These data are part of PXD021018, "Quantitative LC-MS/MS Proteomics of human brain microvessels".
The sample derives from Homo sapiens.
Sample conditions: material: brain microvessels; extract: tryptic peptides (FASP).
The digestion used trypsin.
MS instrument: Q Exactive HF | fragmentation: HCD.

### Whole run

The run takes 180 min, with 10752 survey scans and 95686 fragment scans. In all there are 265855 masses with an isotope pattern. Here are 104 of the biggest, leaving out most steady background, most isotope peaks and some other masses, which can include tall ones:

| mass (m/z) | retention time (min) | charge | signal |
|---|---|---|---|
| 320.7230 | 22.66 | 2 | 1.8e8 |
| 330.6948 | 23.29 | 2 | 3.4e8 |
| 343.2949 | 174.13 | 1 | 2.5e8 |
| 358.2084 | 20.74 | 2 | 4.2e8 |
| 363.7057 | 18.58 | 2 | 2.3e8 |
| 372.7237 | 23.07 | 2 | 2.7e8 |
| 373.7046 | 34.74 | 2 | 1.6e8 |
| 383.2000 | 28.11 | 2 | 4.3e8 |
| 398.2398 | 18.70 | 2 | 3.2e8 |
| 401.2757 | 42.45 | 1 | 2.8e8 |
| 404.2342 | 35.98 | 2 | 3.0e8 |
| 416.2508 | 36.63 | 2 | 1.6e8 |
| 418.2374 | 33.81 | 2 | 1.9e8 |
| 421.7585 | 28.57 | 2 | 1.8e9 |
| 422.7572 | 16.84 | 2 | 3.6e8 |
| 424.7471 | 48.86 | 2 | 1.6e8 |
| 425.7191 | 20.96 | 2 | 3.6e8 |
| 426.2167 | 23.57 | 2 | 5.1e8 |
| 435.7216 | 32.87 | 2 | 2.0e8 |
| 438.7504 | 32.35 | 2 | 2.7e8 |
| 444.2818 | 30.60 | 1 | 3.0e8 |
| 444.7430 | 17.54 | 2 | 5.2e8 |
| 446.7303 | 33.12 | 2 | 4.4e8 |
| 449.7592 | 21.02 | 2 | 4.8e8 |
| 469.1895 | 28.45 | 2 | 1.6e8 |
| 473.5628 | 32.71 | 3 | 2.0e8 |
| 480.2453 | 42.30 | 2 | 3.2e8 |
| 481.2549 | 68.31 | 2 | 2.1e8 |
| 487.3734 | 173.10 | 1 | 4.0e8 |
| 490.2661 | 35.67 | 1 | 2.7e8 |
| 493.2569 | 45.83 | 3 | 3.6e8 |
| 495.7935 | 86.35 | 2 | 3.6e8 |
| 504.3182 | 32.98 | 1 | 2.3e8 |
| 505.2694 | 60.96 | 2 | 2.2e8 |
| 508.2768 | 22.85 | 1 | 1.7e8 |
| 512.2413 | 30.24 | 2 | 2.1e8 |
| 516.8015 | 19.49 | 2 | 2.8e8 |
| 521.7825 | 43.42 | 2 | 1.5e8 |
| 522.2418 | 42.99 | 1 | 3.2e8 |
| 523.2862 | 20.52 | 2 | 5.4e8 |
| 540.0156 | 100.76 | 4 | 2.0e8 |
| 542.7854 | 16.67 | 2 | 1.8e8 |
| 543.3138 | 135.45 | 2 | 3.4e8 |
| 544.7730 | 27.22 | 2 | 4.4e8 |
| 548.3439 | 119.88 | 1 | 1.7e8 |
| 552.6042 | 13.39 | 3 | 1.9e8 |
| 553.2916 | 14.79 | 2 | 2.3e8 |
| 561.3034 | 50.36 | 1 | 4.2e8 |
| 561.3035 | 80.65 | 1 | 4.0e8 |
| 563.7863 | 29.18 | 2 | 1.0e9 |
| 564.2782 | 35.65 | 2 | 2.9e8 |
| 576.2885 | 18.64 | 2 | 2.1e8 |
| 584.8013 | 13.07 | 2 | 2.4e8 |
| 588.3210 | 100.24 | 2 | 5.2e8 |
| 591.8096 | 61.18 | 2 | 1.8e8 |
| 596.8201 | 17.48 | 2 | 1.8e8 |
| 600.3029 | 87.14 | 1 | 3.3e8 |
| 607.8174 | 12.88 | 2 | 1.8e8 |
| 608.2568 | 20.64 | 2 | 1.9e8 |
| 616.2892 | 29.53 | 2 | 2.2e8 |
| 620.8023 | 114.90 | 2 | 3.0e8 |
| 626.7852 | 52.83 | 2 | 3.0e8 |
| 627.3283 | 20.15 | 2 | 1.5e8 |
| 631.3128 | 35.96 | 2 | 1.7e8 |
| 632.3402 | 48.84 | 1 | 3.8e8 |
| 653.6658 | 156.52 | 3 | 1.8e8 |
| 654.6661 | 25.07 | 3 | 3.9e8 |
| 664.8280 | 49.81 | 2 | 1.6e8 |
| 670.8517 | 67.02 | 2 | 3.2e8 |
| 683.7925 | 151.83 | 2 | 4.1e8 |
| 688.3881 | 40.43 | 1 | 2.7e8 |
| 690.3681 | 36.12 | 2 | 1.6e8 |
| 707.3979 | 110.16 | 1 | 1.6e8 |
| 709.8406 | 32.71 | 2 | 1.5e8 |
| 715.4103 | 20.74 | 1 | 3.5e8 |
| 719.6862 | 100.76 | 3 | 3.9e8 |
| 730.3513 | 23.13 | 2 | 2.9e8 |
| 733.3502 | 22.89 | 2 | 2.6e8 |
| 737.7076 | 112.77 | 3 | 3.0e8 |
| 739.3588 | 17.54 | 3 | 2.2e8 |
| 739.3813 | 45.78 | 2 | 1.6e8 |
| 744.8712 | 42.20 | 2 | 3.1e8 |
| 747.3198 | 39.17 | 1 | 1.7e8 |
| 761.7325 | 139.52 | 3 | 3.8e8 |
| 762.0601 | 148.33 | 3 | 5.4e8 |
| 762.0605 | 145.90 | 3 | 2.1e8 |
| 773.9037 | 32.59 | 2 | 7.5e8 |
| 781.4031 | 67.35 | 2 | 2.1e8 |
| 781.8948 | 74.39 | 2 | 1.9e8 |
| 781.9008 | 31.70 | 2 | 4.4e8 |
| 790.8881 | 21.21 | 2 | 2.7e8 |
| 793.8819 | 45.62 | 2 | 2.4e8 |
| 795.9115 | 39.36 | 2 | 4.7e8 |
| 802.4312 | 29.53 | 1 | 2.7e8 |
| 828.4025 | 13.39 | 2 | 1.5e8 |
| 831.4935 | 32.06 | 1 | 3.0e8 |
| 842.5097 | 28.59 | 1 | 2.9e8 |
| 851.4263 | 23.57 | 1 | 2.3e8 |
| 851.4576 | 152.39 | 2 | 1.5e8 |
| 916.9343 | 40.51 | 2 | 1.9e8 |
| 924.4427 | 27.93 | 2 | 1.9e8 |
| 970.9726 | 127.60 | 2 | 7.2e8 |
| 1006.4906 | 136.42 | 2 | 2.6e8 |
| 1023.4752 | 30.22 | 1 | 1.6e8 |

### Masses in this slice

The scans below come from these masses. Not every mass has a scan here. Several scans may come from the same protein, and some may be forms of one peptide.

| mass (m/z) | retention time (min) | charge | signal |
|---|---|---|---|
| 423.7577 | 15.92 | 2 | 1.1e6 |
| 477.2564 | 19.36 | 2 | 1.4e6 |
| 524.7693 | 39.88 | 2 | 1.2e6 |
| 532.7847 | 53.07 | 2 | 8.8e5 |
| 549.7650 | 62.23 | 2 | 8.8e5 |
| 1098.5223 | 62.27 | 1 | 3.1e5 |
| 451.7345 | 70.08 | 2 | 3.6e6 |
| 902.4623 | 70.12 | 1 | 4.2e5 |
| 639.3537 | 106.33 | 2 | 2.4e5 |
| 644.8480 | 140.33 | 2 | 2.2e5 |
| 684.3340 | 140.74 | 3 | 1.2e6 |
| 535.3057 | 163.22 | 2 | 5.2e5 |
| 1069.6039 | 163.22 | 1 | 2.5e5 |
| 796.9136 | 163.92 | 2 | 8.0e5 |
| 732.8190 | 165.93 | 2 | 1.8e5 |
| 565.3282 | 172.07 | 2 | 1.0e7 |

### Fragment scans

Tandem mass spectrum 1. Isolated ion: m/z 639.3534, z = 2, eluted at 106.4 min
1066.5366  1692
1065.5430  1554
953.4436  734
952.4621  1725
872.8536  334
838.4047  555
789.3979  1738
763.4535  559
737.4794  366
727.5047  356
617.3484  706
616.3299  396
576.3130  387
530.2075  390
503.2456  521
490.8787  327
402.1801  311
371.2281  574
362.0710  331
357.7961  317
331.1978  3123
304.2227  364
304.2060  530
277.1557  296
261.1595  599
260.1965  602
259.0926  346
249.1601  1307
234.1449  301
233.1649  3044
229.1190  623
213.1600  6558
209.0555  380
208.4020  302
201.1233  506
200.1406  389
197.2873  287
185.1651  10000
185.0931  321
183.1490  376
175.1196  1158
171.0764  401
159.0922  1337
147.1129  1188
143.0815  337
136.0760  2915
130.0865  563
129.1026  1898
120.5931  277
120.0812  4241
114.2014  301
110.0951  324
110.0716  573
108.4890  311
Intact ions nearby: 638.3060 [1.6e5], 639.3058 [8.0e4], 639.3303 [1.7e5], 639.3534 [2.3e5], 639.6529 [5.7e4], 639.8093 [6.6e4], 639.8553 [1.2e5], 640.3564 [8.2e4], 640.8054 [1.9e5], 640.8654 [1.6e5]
Interpretation: LVLYGDVEELK
P(correct): 99%
Peak labels:
1066.5366  1692 [unassigned]
1065.5430  1554 [y9]
953.4436  734 [unassigned]
952.4621  1725 [y8]
872.8536  334 [unassigned]
838.4047  555 [unassigned]
789.3979  1738 [y7]
763.4535  559 [unassigned]
737.4794  366 [unassigned]
727.5047  356 [unassigned]
617.3484  706 [y5]
616.3299  396 [unassigned]
576.3130  387 [unassigned]
530.2075  390 [unassigned]
503.2456  521 [unassigned]
490.8787  327 [unassigned]
402.1801  311 [unassigned]
371.2281  574 [y3-H2O]
362.0710  331 [unassigned]
357.7961  317 [unassigned]
331.1978  3123 [unassigned]
304.2227  364 [unassigned]
304.2060  530 [unassigned]
277.1557  296 [internal LY]
261.1595  599 [unassigned]
260.1965  602 [y2]
259.0926  346 [internal EE]
249.1601  1307 [internal LY-CO]
234.1449  301 [unassigned]
233.1649  3044 [unassigned]
229.1190  623 [internal VE]
213.1600  6558 [b2]
209.0555  380 [unassigned]
208.4020  302 [unassigned]
201.1233  506 [internal VE-CO]
200.1406  389 [unassigned]
197.2873  287 [unassigned]
185.1651  10000 [a2]
185.0931  321 [unassigned]
183.1490  376 [unassigned]
175.1196  1158 [unassigned]
171.0764  401 [unassigned]
159.0922  1337 [unassigned]
147.1129  1188 [y1]
143.0815  337 [unassigned]
136.0760  2915 [immonium Y]
130.0865  563 [y1-NH3]
129.1026  1898 [y1-H2O]
120.5931  277 [unassigned]
120.0812  4241 [unassigned]
114.2014  301 [unassigned]
110.0951  324 [unassigned]
110.0716  573 [unassigned]
108.4890  311 [unassigned]

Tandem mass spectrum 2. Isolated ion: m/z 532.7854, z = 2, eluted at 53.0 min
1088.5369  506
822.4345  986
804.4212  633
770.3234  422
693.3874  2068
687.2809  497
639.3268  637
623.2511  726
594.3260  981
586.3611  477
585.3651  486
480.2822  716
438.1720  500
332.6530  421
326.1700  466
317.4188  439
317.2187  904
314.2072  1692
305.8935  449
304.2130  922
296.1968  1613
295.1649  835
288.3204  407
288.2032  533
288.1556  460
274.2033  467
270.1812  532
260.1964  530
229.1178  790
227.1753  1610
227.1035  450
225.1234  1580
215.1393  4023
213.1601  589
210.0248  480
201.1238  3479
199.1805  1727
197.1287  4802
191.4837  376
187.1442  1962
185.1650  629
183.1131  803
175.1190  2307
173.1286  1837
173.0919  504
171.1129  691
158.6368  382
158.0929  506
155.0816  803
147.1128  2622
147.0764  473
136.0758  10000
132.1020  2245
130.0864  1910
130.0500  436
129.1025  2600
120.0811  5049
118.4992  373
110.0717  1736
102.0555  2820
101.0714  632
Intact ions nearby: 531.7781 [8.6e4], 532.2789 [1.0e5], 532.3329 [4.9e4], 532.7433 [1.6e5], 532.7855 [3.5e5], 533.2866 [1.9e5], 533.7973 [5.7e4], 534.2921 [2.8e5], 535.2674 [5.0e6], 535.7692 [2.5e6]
Interpretation: ELEVNYGLK
P(correct): 99%
Peak labels:
1088.5369  506 [unassigned]
822.4345  986 [y7]
804.4212  633 [y7-H2O]
770.3234  422 [unassigned]
693.3874  2068 [y6]
687.2809  497 [unassigned]
639.3268  637 [unassigned]
623.2511  726 [unassigned]
594.3260  981 [y5]
586.3611  477 [unassigned]
585.3651  486 [unassigned]
480.2822  716 [y4]
438.1720  500 [unassigned]
332.6530  421 [unassigned]
326.1700  466 [unassigned]
317.4188  439 [unassigned]
317.2187  904 [y3]
314.2072  1692 [unassigned]
305.8935  449 [unassigned]
304.2130  922 [unassigned]
296.1968  1613 [unassigned]
295.1649  835 [unassigned]
288.3204  407 [unassigned]
288.2032  533 [unassigned]
288.1556  460 [unassigned]
274.2033  467 [unassigned]
270.1812  532 [unassigned]
260.1964  530 [y2]
229.1178  790 [unassigned]
227.1753  1610 [unassigned]
227.1035  450 [unassigned]
225.1234  1580 [b2-H2O]
215.1393  4023 [a2]
213.1601  589 [unassigned]
210.0248  480 [unassigned]
201.1238  3479 [unassigned]
199.1805  1727 [unassigned]
197.1287  4802 [unassigned]
191.4837  376 [unassigned]
187.1442  1962 [unassigned]
185.1650  629 [unassigned]
183.1131  803 [unassigned]
175.1190  2307 [unassigned]
173.1286  1837 [unassigned]
173.0919  504 [unassigned]
171.1129  691 [unassigned]
158.6368  382 [unassigned]
158.0929  506 [unassigned]
155.0816  803 [unassigned]
147.1128  2622 [y1]
147.0764  473 [unassigned]
136.0758  10000 [immonium Y]
132.1020  2245 [unassigned]
130.0864  1910 [y1-NH3]
130.0500  436 [unassigned]
129.1025  2600 [y1-H2O]
120.0811  5049 [unassigned]
118.4992  373 [unassigned]
110.0717  1736 [unassigned]
102.0555  2820 [a1]
101.0714  632 [unassigned]

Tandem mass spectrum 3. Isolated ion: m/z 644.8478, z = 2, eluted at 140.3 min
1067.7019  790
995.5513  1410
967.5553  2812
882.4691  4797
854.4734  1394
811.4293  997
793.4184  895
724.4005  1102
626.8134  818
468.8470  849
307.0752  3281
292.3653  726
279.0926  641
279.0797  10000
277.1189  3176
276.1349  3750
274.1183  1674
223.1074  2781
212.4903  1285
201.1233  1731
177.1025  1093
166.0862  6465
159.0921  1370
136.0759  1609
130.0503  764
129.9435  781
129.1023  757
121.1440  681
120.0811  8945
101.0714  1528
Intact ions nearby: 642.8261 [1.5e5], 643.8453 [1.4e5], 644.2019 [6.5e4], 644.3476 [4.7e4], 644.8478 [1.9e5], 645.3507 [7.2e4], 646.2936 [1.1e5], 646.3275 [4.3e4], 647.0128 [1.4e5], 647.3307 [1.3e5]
Interpretation: RLPEIDSALQF
P(correct): 99%
Peak labels:
1067.7019  790 [unassigned]
995.5513  1410 [b9]
967.5553  2812 [a9]
882.4691  4797 [b8]
854.4734  1394 [a8]
811.4293  997 [b7]
793.4184  895 [unassigned]
724.4005  1102 [b6]
626.8134  818 [unassigned]
468.8470  849 [unassigned]
307.0752  3281 [unassigned]
292.3653  726 [unassigned]
279.0926  641 [unassigned]
279.0797  10000 [unassigned]
277.1189  3176 [y2-NH3]
276.1349  3750 [y2-H2O]
274.1183  1674 [unassigned]
223.1074  2781 [unassigned]
212.4903  1285 [unassigned]
201.1233  1731 [unassigned]
177.1025  1093 [unassigned]
166.0862  6465 [y1]
159.0921  1370 [unassigned]
136.0759  1609 [unassigned]
130.0503  764 [unassigned]
129.9435  781 [unassigned]
129.1023  757 [unassigned]
121.1440  681 [unassigned]
120.0811  8945 [immonium F]
101.0714  1528 [immonium Q]

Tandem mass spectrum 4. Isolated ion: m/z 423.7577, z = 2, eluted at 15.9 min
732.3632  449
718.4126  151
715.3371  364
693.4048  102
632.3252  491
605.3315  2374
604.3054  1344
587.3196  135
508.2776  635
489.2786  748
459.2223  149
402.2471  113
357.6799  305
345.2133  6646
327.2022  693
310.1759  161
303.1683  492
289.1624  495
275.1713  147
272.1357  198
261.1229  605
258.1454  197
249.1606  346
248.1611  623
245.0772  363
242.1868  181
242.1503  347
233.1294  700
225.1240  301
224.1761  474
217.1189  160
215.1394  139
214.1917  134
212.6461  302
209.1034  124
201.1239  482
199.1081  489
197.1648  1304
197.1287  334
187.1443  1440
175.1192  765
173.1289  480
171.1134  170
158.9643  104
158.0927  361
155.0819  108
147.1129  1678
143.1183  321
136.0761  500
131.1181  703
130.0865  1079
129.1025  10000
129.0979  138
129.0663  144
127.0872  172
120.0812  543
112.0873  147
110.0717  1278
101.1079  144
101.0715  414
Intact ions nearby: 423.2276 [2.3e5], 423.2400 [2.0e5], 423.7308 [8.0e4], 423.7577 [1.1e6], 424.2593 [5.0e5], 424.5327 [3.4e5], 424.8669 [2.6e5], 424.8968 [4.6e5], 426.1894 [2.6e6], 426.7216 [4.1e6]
Interpretation: KIPYPTK
P(correct): 99%
Peak labels:
732.3632  449 [unassigned]
718.4126  151 [y6]
715.3371  364 [unassigned]
693.4048  102 [unassigned]
632.3252  491 [unassigned]
605.3315  2374 [y5]
604.3054  1344 [unassigned]
587.3196  135 [y5-H2O]
508.2776  635 [y4]
489.2786  748 [unassigned]
459.2223  149 [internal PYPT]
402.2471  113 [unassigned]
357.6799  305 [unassigned]
345.2133  6646 [y3]
327.2022  693 [y3-H2O]
310.1759  161 [unassigned]
303.1683  492 [y5^2+]
289.1624  495 [unassigned]
275.1713  147 [unassigned]
272.1357  198 [unassigned]
261.1229  605 [unassigned]
258.1454  197 [unassigned]
249.1606  346 [unassigned]
248.1611  623 [y2]
245.0772  363 [unassigned]
242.1868  181 [b2]
242.1503  347 [unassigned]
233.1294  700 [unassigned]
225.1240  301 [unassigned]
224.1761  474 [b2-H2O]
217.1189  160 [unassigned]
215.1394  139 [unassigned]
214.1917  134 [a2]
212.6461  302 [unassigned]
209.1034  124 [unassigned]
201.1239  482 [unassigned]
199.1081  489 [unassigned]
197.1648  1304 [unassigned]
197.1287  334 [unassigned]
187.1443  1440 [unassigned]
175.1192  765 [unassigned]
173.1289  480 [unassigned]
171.1134  170 [unassigned]
158.9643  104 [unassigned]
158.0927  361 [unassigned]
155.0819  108 [unassigned]
147.1129  1678 [y1]
143.1183  321 [unassigned]
136.0761  500 [immonium Y]
131.1181  703 [unassigned]
130.0865  1079 [y1-NH3]
129.1025  10000 [y1-H2O]
129.0979  138 [unassigned]
129.0663  144 [unassigned]
127.0872  172 [unassigned]
120.0812  543 [unassigned]
112.0873  147 [unassigned]
110.0717  1278 [unassigned]
101.1079  144 [a1]
101.0715  414 [unassigned]

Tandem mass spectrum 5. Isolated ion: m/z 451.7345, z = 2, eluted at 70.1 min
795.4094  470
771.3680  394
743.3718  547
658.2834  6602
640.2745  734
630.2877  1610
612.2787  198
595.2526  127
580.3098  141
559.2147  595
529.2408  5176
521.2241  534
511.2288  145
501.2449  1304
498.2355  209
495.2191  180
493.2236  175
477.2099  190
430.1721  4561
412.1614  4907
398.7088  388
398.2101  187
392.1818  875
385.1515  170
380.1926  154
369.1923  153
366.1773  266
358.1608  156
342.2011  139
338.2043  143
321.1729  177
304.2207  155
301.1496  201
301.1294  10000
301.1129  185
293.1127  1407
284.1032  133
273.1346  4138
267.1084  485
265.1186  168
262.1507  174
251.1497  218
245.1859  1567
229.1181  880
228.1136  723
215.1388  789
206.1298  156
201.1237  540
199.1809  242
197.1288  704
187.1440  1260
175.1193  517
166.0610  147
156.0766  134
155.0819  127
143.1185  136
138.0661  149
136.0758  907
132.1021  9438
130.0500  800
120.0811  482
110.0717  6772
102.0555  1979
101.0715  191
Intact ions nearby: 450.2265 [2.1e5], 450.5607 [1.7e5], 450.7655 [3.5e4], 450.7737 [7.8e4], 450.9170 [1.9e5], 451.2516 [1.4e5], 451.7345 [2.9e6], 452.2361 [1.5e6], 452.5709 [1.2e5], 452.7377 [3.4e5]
Interpretation: HYEVEIL
P(correct): 95%
Peak labels:
795.4094  470 [unassigned]
771.3680  394 [b6]
743.3718  547 [a6]
658.2834  6602 [b5]
640.2745  734 [b5-H2O]
630.2877  1610 [a5]
612.2787  198 [unassigned]
595.2526  127 [unassigned]
580.3098  141 [unassigned]
559.2147  595 [unassigned]
529.2408  5176 [b4]
521.2241  534 [internal YEVE]
511.2288  145 [b4-H2O]
501.2449  1304 [a4]
498.2355  209 [unassigned]
495.2191  180 [unassigned]
493.2236  175 [unassigned]
477.2099  190 [unassigned]
430.1721  4561 [b3]
412.1614  4907 [b3-H2O]
398.7088  388 [unassigned]
398.2101  187 [unassigned]
392.1818  875 [internal YEV]
385.1515  170 [unassigned]
380.1926  154 [unassigned]
369.1923  153 [unassigned]
366.1773  266 [unassigned]
358.1608  156 [internal EVE]
342.2011  139 [internal VEI]
338.2043  143 [unassigned]
321.1729  177 [unassigned]
304.2207  155 [unassigned]
301.1496  201 [unassigned]
301.1294  10000 [b2]
301.1129  185 [unassigned]
293.1127  1407 [internal YE]
284.1032  133 [unassigned]
273.1346  4138 [a2]
267.1084  485 [unassigned]
265.1186  168 [internal YE-CO]
262.1507  174 [unassigned]
251.1497  218 [unassigned]
245.1859  1567 [y2]
229.1181  880 [internal EV]
228.1136  723 [unassigned]
215.1388  789 [unassigned]
206.1298  156 [unassigned]
201.1237  540 [internal EV-CO]
199.1809  242 [unassigned]
197.1288  704 [unassigned]
187.1440  1260 [unassigned]
175.1193  517 [unassigned]
166.0610  147 [unassigned]
156.0766  134 [unassigned]
155.0819  127 [unassigned]
143.1185  136 [unassigned]
138.0661  149 [unassigned]
136.0758  907 [immonium Y]
132.1021  9438 [y1]
130.0500  800 [unassigned]
120.0811  482 [unassigned]
110.0717  6772 [immonium H]
102.0555  1979 [immonium E]
101.0715  191 [unassigned]

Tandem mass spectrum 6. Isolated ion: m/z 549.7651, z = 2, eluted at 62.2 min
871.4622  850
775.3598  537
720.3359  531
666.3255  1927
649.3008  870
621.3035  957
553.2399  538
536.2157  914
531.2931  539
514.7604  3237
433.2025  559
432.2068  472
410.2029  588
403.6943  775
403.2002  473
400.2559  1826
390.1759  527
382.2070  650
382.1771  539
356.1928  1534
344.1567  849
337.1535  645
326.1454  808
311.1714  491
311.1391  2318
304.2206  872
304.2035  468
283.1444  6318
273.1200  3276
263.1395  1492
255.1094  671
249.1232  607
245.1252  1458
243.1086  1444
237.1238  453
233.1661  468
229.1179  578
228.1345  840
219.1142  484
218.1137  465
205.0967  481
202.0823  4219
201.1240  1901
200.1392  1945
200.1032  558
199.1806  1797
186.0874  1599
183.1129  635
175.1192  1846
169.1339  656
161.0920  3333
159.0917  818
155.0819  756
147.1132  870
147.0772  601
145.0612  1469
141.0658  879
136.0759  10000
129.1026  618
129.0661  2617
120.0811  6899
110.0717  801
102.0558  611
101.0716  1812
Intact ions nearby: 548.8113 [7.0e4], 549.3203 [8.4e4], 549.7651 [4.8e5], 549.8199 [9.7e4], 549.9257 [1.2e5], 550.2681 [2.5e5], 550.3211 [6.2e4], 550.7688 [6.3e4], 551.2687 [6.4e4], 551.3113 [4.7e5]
Interpretation: YFAGNLASGGAA
P(correct): 99%
Peak labels:
871.4622  850 [unassigned]
775.3598  537 [unassigned]
720.3359  531 [b7-NH3]
666.3255  1927 [b6]
649.3008  870 [b6-NH3]
621.3035  957 [unassigned]
553.2399  538 [b5]
536.2157  914 [b5-NH3]
531.2931  539 [unassigned]
514.7604  3237 [unassigned]
433.2025  559 [y6]
432.2068  472 [unassigned]
410.2029  588 [unassigned]
403.6943  775 [unassigned]
403.2002  473 [unassigned]
400.2559  1826 [unassigned]
390.1759  527 [internal FAGN]
382.2070  650 [unassigned]
382.1771  539 [b3]
356.1928  1534 [internal AGNL]
344.1567  849 [y5-H2O]
337.1535  645 [unassigned]
326.1454  808 [unassigned]
311.1714  491 [unassigned]
311.1391  2318 [b2]
304.2206  872 [unassigned]
304.2035  468 [unassigned]
283.1444  6318 [a2]
273.1200  3276 [internal ASGG]
263.1395  1492 [unassigned]
255.1094  671 [unassigned]
249.1232  607 [unassigned]
245.1252  1458 [unassigned]
243.1086  1444 [internal AGN]
237.1238  453 [unassigned]
233.1661  468 [unassigned]
229.1179  578 [unassigned]
228.1345  840 [unassigned]
219.1142  484 [unassigned]
218.1137  465 [y3]
205.0967  481 [unassigned]
202.0823  4219 [internal SGG]
201.1240  1901 [unassigned]
200.1392  1945 [unassigned]
200.1032  558 [y3-H2O]
199.1806  1797 [unassigned]
186.0874  1599 [internal GGA]
183.1129  635 [unassigned]
175.1192  1846 [unassigned]
169.1339  656 [unassigned]
161.0920  3333 [y2]
159.0917  818 [unassigned]
155.0819  756 [unassigned]
147.1132  870 [unassigned]
147.0772  601 [unassigned]
145.0612  1469 [unassigned]
141.0658  879 [unassigned]
136.0759  10000 [immonium Y]
129.1026  618 [unassigned]
129.0661  2617 [unassigned]
120.0811  6899 [immonium F]
110.0717  801 [unassigned]
102.0558  611 [unassigned]
101.0716  1812 [unassigned]

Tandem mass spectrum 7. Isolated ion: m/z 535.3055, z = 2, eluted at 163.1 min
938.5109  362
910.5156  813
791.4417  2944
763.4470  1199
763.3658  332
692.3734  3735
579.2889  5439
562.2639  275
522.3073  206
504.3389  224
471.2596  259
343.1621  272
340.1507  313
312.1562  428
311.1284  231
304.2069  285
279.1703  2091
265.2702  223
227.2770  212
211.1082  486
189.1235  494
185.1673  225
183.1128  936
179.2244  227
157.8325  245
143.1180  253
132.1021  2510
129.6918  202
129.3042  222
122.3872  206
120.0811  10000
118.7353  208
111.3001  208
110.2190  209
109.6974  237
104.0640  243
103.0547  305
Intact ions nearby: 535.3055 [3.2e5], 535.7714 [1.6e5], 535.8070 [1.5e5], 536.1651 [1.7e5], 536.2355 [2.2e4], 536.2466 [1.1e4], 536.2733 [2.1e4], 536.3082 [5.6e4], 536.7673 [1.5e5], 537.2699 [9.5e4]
Interpretation: SRATYLVFL
P(correct): 95%
Peak labels:
938.5109  362 [b8]
910.5156  813 [a8]
791.4417  2944 [b7]
763.4470  1199 [a7]
763.3658  332 [unassigned]
692.3734  3735 [b6]
579.2889  5439 [b5]
562.2639  275 [b5-NH3]
522.3073  206 [unassigned]
504.3389  224 [unassigned]
471.2596  259 [unassigned]
343.1621  272 [unassigned]
340.1507  313 [unassigned]
312.1562  428 [unassigned]
311.1284  231 [unassigned]
304.2069  285 [unassigned]
279.1703  2091 [y2]
265.2702  223 [unassigned]
227.2770  212 [unassigned]
211.1082  486 [unassigned]
189.1235  494 [unassigned]
185.1673  225 [unassigned]
183.1128  936 [unassigned]
179.2244  227 [unassigned]
157.8325  245 [unassigned]
143.1180  253 [unassigned]
132.1021  2510 [y1]
129.6918  202 [unassigned]
129.3042  222 [unassigned]
122.3872  206 [unassigned]
120.0811  10000 [immonium F]
118.7353  208 [unassigned]
111.3001  208 [unassigned]
110.2190  209 [unassigned]
109.6974  237 [unassigned]
104.0640  243 [unassigned]
103.0547  305 [unassigned]

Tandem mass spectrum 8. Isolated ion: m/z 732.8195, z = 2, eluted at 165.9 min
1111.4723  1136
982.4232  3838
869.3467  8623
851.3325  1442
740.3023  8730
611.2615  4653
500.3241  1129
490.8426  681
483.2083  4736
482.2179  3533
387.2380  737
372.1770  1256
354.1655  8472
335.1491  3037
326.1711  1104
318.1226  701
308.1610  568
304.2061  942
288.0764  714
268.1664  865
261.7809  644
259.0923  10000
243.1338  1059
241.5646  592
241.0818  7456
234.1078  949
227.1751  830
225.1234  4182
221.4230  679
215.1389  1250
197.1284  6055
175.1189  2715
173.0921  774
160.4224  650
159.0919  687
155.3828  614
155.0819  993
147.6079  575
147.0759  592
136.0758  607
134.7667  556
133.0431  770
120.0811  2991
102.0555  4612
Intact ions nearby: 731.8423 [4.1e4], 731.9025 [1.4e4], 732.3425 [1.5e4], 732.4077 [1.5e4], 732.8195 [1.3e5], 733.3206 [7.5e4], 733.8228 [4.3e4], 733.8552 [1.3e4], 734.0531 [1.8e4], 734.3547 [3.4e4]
Interpretation: (pyro)-QLEELEEEFC(cam)R
P(correct): 99%
Peak labels:
1111.4723  1136 [y8]
982.4232  3838 [y7]
869.3467  8623 [y6]
851.3325  1442 [y6-H2O]
740.3023  8730 [y5]
611.2615  4653 [y4]
500.3241  1129 [unassigned]
490.8426  681 [unassigned]
483.2083  4736 [b4]
482.2179  3533 [y3]
387.2380  737 [unassigned]
372.1770  1256 [internal LEE]
354.1655  8472 [b3]
335.1491  3037 [y2]
326.1711  1104 [a3]
318.1226  701 [y2-NH3]
308.1610  568 [unassigned]
304.2061  942 [unassigned]
288.0764  714 [unassigned]
268.1664  865 [unassigned]
261.7809  644 [unassigned]
259.0923  10000 [internal EE]
243.1338  1059 [internal LE]
241.5646  592 [unassigned]
241.0818  7456 [internal EE-H2O]
234.1078  949 [unassigned]
227.1751  830 [unassigned]
225.1234  4182 [b2]
221.4230  679 [unassigned]
215.1389  1250 [internal LE-CO]
197.1284  6055 [a2]
175.1189  2715 [y1]
173.0921  774 [unassigned]
160.4224  650 [unassigned]
159.0919  687 [unassigned]
155.3828  614 [unassigned]
155.0819  993 [unassigned]
147.6079  575 [unassigned]
147.0759  592 [unassigned]
136.0758  607 [unassigned]
134.7667  556 [unassigned]
133.0431  770 [immonium C(cam)]
120.0811  2991 [immonium F]
102.0555  4612 [immonium E]

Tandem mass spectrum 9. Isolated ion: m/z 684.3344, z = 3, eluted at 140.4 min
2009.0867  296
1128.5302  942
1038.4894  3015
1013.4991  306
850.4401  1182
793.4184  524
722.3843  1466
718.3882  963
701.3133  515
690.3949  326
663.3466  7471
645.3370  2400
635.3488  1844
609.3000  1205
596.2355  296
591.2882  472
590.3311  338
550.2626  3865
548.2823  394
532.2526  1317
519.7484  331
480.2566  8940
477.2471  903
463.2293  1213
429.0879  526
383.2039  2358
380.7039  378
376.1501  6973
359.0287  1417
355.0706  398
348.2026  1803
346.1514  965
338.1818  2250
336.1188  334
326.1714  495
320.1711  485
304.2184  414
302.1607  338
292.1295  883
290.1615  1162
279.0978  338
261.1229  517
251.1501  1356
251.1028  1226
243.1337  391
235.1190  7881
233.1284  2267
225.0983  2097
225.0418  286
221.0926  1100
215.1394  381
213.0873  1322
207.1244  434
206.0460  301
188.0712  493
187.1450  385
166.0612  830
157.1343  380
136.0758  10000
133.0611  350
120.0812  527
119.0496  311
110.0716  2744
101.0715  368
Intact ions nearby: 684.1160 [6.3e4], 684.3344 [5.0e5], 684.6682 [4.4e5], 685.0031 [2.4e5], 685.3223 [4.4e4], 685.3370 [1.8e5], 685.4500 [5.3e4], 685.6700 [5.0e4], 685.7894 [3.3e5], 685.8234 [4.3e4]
Interpretation: HSLPDLPYDYGALEPHIN
P(correct): 99%
Peak labels:
2009.0867  296 [unassigned]
1128.5302  942 [y10]
1038.4894  3015 [b9]
1013.4991  306 [y9]
850.4401  1182 [y8]
793.4184  524 [y7]
722.3843  1466 [y6]
718.3882  963 [unassigned]
701.3133  515 [internal PDLPYD]
690.3949  326 [unassigned]
663.3466  7471 [b6]
645.3370  2400 [b6-H2O]
635.3488  1844 [a6]
609.3000  1205 [y5]
596.2355  296 [internal PYDYG]
591.2882  472 [y5-H2O]
590.3311  338 [unassigned]
550.2626  3865 [b5]
548.2823  394 [unassigned]
532.2526  1317 [b5-H2O]
519.7484  331 [b9^2+]
480.2566  8940 [y4]
477.2471  903 [internal LEPH]
463.2293  1213 [y4-NH3]
429.0879  526 [unassigned]
383.2039  2358 [y3]
380.7039  378 [b7^2+]
376.1501  6973 [internal PYD]
359.0287  1417 [unassigned]
355.0706  398 [unassigned]
348.2026  1803 [internal PHI]
346.1514  965 [unassigned]
338.1818  2250 [b3]
336.1188  334 [internal DYG]
326.1714  495 [internal LPD]
320.1711  485 [b3-H2O]
304.2184  414 [unassigned]
302.1607  338 [unassigned]
292.1295  883 [internal YGA]
290.1615  1162 [unassigned]
279.0978  338 [internal YD]
261.1229  517 [internal PY]
251.1501  1356 [internal HI]
251.1028  1226 [internal YD-CO]
243.1337  391 [internal LE]
235.1190  7881 [internal PH]
233.1284  2267 [internal PY-CO]
225.0983  2097 [b2]
225.0418  286 [unassigned]
221.0926  1100 [internal YG]
215.1394  381 [internal LE-CO]
213.0873  1322 [internal PD]
207.1244  434 [internal PH-CO]
206.0460  301 [unassigned]
188.0712  493 [unassigned]
187.1450  385 [unassigned]
166.0612  830 [unassigned]
157.1343  380 [unassigned]
136.0758  10000 [immonium Y]
133.0611  350 [y1]
120.0812  527 [unassigned]
119.0496  311 [unassigned]
110.0716  2744 [immonium H]
101.0715  368 [unassigned]

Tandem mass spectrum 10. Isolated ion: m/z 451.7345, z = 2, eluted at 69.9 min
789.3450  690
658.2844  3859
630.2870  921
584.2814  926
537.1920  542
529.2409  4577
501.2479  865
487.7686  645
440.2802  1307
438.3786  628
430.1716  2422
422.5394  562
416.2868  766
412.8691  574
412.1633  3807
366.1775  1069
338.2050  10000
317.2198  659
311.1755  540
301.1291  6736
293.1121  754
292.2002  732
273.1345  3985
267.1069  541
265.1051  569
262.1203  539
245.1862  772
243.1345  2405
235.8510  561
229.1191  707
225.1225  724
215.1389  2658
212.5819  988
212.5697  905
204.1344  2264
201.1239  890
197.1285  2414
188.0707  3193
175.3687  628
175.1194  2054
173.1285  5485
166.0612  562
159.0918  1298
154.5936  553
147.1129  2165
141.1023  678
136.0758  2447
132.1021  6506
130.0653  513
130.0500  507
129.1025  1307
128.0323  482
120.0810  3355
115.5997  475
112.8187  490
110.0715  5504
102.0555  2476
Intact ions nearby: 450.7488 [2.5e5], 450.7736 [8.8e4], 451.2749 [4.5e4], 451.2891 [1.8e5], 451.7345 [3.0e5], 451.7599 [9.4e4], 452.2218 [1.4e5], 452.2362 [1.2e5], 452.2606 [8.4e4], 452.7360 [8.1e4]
The same precursor as scan 5 and at about the same time. Recurring here: scan 5's b2, b3, b4, b5, y1 and y2.
Interpretation: HYEVEIL
P(correct): 95%
Peak labels:
789.3450  690 [unassigned]
658.2844  3859 [b5]
630.2870  921 [a5]
584.2814  926 [unassigned]
537.1920  542 [unassigned]
529.2409  4577 [b4]
501.2479  865 [a4]
487.7686  645 [unassigned]
440.2802  1307 [unassigned]
438.3786  628 [unassigned]
430.1716  2422 [b3]
422.5394  562 [unassigned]
416.2868  766 [unassigned]
412.8691  574 [unassigned]
412.1633  3807 [b3-H2O]
366.1775  1069 [unassigned]
338.2050  10000 [unassigned]
317.2198  659 [unassigned]
311.1755  540 [unassigned]
301.1291  6736 [b2]
293.1121  754 [unassigned]
292.2002  732 [unassigned]
273.1345  3985 [a2]
267.1069  541 [unassigned]
265.1051  569 [unassigned]
262.1203  539 [unassigned]
245.1862  772 [y2]
243.1345  2405 [unassigned]
235.8510  561 [unassigned]
229.1191  707 [unassigned]
225.1225  724 [unassigned]
215.1389  2658 [unassigned]
212.5819  988 [unassigned]
212.5697  905 [unassigned]
204.1344  2264 [unassigned]
201.1239  890 [unassigned]
197.1285  2414 [unassigned]
188.0707  3193 [unassigned]
175.3687  628 [unassigned]
175.1194  2054 [unassigned]
173.1285  5485 [unassigned]
166.0612  562 [unassigned]
159.0918  1298 [unassigned]
154.5936  553 [unassigned]
147.1129  2165 [unassigned]
141.1023  678 [unassigned]
136.0758  2447 [immonium Y]
132.1021  6506 [y1]
130.0653  513 [unassigned]
130.0500  507 [unassigned]
129.1025  1307 [unassigned]
128.0323  482 [unassigned]
120.0810  3355 [unassigned]
115.5997  475 [unassigned]
112.8187  490 [unassigned]
110.0715  5504 [immonium H]
102.0555  2476 [immonium E]

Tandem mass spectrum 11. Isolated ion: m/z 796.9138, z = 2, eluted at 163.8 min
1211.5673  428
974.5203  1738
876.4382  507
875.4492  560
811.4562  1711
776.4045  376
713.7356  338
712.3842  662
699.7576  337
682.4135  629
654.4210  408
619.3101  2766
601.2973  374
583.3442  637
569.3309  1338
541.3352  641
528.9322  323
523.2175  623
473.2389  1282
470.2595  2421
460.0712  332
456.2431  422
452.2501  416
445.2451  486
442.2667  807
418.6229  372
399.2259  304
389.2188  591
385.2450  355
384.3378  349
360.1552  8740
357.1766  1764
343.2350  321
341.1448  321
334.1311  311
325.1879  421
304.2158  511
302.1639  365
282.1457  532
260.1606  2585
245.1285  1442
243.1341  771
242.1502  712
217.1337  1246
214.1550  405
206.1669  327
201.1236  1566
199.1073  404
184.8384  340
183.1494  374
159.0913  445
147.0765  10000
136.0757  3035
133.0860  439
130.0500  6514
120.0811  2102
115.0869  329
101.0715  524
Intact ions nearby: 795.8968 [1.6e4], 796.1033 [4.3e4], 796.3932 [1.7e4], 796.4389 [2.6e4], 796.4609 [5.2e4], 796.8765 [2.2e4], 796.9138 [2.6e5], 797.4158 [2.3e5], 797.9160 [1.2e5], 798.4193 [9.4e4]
Interpretation: VPTTGIIEYPFDLQ
P(correct): 98%
Peak labels:
1211.5673  428 [unassigned]
974.5203  1738 [b9]
876.4382  507 [unassigned]
875.4492  560 [unassigned]
811.4562  1711 [b8]
776.4045  376 [unassigned]
713.7356  338 [unassigned]
712.3842  662 [unassigned]
699.7576  337 [unassigned]
682.4135  629 [b7]
654.4210  408 [a7]
619.3101  2766 [y5]
601.2973  374 [y5-H2O]
583.3442  637 [internal PTTGII]
569.3309  1338 [b6]
541.3352  641 [a6]
528.9322  323 [unassigned]
523.2175  623 [internal YPFD]
473.2389  1282 [internal PFDL]
470.2595  2421 [internal PTTGI]
460.0712  332 [unassigned]
456.2431  422 [b5]
452.2501  416 [unassigned]
445.2451  486 [unassigned]
442.2667  807 [unassigned]
418.6229  372 [unassigned]
399.2259  304 [b4]
389.2188  591 [unassigned]
385.2450  355 [internal TGII]
384.3378  349 [unassigned]
360.1552  8740 [internal PFD]
357.1766  1764 [y3-H2O]
343.2350  321 [unassigned]
341.1448  321 [unassigned]
334.1311  311 [unassigned]
325.1879  421 [unassigned]
304.2158  511 [unassigned]
302.1639  365 [unassigned]
282.1457  532 [unassigned]
260.1606  2585 [y2]
245.1285  1442 [internal PF]
243.1341  771 [y2-NH3]
242.1502  712 [y2-H2O]
217.1337  1246 [internal PF-CO]
214.1550  405 [unassigned]
206.1669  327 [unassigned]
201.1236  1566 [unassigned]
199.1073  404 [internal PT]
184.8384  340 [unassigned]
183.1494  374 [unassigned]
159.0913  445 [unassigned]
147.0765  10000 [y1]
136.0757  3035 [immonium Y]
133.0860  439 [unassigned]
130.0500  6514 [y1-NH3]
120.0811  2102 [immonium F]
115.0869  329 [unassigned]
101.0715  524 [immonium Q]

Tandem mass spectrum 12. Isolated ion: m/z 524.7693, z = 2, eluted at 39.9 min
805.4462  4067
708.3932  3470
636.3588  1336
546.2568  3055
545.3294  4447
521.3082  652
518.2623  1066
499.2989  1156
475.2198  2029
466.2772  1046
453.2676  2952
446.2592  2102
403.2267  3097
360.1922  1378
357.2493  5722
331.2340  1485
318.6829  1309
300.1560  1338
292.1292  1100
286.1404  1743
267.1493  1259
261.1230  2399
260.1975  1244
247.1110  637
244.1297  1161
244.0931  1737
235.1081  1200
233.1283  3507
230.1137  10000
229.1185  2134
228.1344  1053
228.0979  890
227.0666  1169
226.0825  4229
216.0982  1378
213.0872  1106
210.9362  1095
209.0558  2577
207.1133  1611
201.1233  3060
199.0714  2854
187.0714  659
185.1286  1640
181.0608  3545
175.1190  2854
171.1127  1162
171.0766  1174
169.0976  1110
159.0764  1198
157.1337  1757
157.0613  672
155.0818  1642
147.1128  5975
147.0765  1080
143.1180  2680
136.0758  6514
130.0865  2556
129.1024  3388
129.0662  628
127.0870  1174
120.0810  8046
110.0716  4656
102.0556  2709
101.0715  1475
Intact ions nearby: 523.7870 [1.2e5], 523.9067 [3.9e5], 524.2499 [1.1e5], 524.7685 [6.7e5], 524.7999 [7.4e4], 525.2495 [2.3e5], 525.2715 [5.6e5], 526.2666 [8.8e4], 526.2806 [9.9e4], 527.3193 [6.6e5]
Interpretation: ENPYVDAIK
P(correct): 99%
Peak labels:
805.4462  4067 [y7]
708.3932  3470 [y6]
636.3588  1336 [unassigned]
546.2568  3055 [internal PYVDA]
545.3294  4447 [y5]
521.3082  652 [unassigned]
518.2623  1066 [unassigned]
499.2989  1156 [unassigned]
475.2198  2029 [internal PYVD]
466.2772  1046 [unassigned]
453.2676  2952 [unassigned]
446.2592  2102 [y4]
403.2267  3097 [y7^2+]
360.1922  1378 [internal PYV]
357.2493  5722 [unassigned]
331.2340  1485 [y3]
318.6829  1309 [unassigned]
300.1560  1338 [internal DAI]
292.1292  1100 [unassigned]
286.1404  1743 [internal VDA]
267.1493  1259 [unassigned]
261.1230  2399 [unassigned]
260.1975  1244 [y2]
247.1110  637 [unassigned]
244.1297  1161 [unassigned]
244.0931  1737 [b2]
235.1081  1200 [unassigned]
233.1283  3507 [unassigned]
230.1137  10000 [unassigned]
229.1185  2134 [unassigned]
228.1344  1053 [unassigned]
228.0979  890 [unassigned]
227.0666  1169 [b2-NH3]
226.0825  4229 [b2-H2O]
216.0982  1378 [a2]
213.0872  1106 [unassigned]
210.9362  1095 [unassigned]
209.0558  2577 [unassigned]
207.1133  1611 [unassigned]
201.1233  3060 [unassigned]
199.0714  2854 [unassigned]
187.0714  659 [unassigned]
185.1286  1640 [unassigned]
181.0608  3545 [unassigned]
175.1190  2854 [unassigned]
171.1127  1162 [unassigned]
171.0766  1174 [unassigned]
169.0976  1110 [unassigned]
159.0764  1198 [unassigned]
157.1337  1757 [unassigned]
157.0613  672 [unassigned]
155.0818  1642 [unassigned]
147.1128  5975 [y1]
147.0765  1080 [unassigned]
143.1180  2680 [unassigned]
136.0758  6514 [immonium Y]
130.0865  2556 [y1-NH3]
129.1024  3388 [y1-H2O]
129.0662  628 [unassigned]
127.0870  1174 [unassigned]
120.0810  8046 [unassigned]
110.0716  4656 [unassigned]
102.0556  2709 [a1]
101.0715  1475 [unassigned]

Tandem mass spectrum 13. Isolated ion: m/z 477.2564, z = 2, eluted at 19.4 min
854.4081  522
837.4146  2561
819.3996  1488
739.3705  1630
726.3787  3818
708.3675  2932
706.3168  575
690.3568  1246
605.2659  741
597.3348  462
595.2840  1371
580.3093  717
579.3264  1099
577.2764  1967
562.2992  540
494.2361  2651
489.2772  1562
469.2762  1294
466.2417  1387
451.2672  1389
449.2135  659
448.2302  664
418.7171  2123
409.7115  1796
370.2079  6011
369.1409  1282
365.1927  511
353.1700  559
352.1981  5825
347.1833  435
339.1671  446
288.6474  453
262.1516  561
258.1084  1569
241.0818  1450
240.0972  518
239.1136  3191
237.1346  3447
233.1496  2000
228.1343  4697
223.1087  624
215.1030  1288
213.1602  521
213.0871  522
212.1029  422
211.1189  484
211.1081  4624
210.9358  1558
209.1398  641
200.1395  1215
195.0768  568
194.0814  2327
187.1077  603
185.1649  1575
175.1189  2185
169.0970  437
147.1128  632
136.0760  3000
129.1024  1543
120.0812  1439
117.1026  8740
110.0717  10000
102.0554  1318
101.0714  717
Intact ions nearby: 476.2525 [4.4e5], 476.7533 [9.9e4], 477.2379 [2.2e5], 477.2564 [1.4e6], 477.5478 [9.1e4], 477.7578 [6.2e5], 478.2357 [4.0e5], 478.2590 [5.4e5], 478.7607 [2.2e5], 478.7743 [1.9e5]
Interpretation: VQEQVHTL
P(correct): 99%
Peak labels:
854.4081  522 [unassigned]
837.4146  2561 [y7-NH3]
819.3996  1488 [unassigned]
739.3705  1630 [unassigned]
726.3787  3818 [y6]
708.3675  2932 [y6-H2O]
706.3168  575 [unassigned]
690.3568  1246 [unassigned]
605.2659  741 [unassigned]
597.3348  462 [y5]
595.2840  1371 [unassigned]
580.3093  717 [y5-NH3]
579.3264  1099 [y5-H2O]
577.2764  1967 [unassigned]
562.2992  540 [unassigned]
494.2361  2651 [internal EQVH]
489.2772  1562 [unassigned]
469.2762  1294 [y4]
466.2417  1387 [internal QVHT]
451.2672  1389 [y4-H2O]
449.2135  659 [unassigned]
448.2302  664 [unassigned]
418.7171  2123 [y7-H2O^2+]
409.7115  1796 [unassigned]
370.2079  6011 [y3]
369.1409  1282 [unassigned]
365.1927  511 [internal QVH]
353.1700  559 [unassigned]
352.1981  5825 [y3-H2O]
347.1833  435 [unassigned]
339.1671  446 [b3-H2O]
288.6474  453 [unassigned]
262.1516  561 [unassigned]
258.1084  1569 [internal QE]
241.0818  1450 [unassigned]
240.0972  518 [internal QE-H2O]
239.1136  3191 [internal HT]
237.1346  3447 [internal VH]
233.1496  2000 [y2]
228.1343  4697 [b2]
223.1087  624 [unassigned]
215.1030  1288 [unassigned]
213.1602  521 [unassigned]
213.0871  522 [unassigned]
212.1029  422 [unassigned]
211.1189  484 [internal HT-CO]
211.1081  4624 [b2-NH3]
210.9358  1558 [unassigned]
209.1398  641 [internal VH-CO]
200.1395  1215 [a2]
195.0768  568 [unassigned]
194.0814  2327 [unassigned]
187.1077  603 [unassigned]
185.1649  1575 [unassigned]
175.1189  2185 [unassigned]
169.0970  437 [unassigned]
147.1128  632 [unassigned]
136.0760  3000 [unassigned]
129.1024  1543 [unassigned]
120.0812  1439 [unassigned]
117.1026  8740 [unassigned]
110.0717  10000 [immonium H]
102.0554  1318 [immonium E]
101.0714  717 [immonium Q]

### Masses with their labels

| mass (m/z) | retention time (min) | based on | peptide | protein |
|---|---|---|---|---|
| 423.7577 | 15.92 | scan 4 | KIPYPTK | TECR |
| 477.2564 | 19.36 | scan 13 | VQEQVHTL | CKAP4 |
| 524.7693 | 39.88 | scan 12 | ENPYVDAIK | GNAQ |
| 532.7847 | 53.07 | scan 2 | ELEVNYGLK | TRIM2 |
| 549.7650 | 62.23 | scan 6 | YFAGNLASGGAA | SLC25A5 (or a close relative) |
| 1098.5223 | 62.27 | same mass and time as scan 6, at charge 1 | YFAGNLASGGAA | SLC25A5 (or a close relative) |
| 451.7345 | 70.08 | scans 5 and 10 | HYEVEIL | TECR |
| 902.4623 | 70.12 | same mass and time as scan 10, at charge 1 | HYEVEIL | TECR |
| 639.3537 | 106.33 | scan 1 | LVLYGDVEELK | CKAP4 |
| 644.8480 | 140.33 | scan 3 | RLPEIDSALQF | TRIM2 |
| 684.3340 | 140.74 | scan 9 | HSLPDLPYDYGALEPHIN | SOD2 |
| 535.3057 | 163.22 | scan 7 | SRATYLVFL | LIG3 |
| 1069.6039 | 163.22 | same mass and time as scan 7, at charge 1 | SRATYLVFL | LIG3 |
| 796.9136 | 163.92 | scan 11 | VPTTGIIEYPFDLQ | GNAQ |
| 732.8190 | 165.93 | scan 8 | (pyro)-QLEELEEEFC(cam)R | ARHGEF1 |
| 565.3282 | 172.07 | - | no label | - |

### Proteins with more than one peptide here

- Scans 1 and 13: 2 peptides of Cytoskeleton-associated protein 4 (CKAP4, Q07065). These scans cover residues 480-490 and 506-513 of its 602 residues.
- Scans 2 and 3: 2 peptides of Tripartite motif-containing protein 2 (TRIM2, Q9C040). These scans cover residues 175-185 and 225-233 of its 744 residues.
- Scans 4, 5 and 10: 2 peptides of Very-long-chain enoyl-CoA reductase (TECR, Q9NZ01). These scans cover residues 3-9 and 227-233 of its 308 residues.
- Scans 11 and 12: 2 peptides of Guanine nucleotide-binding protein G(q) subunit alpha (GNAQ, P50148). These scans cover residues 125-133 and 184-197 of its 359 residues.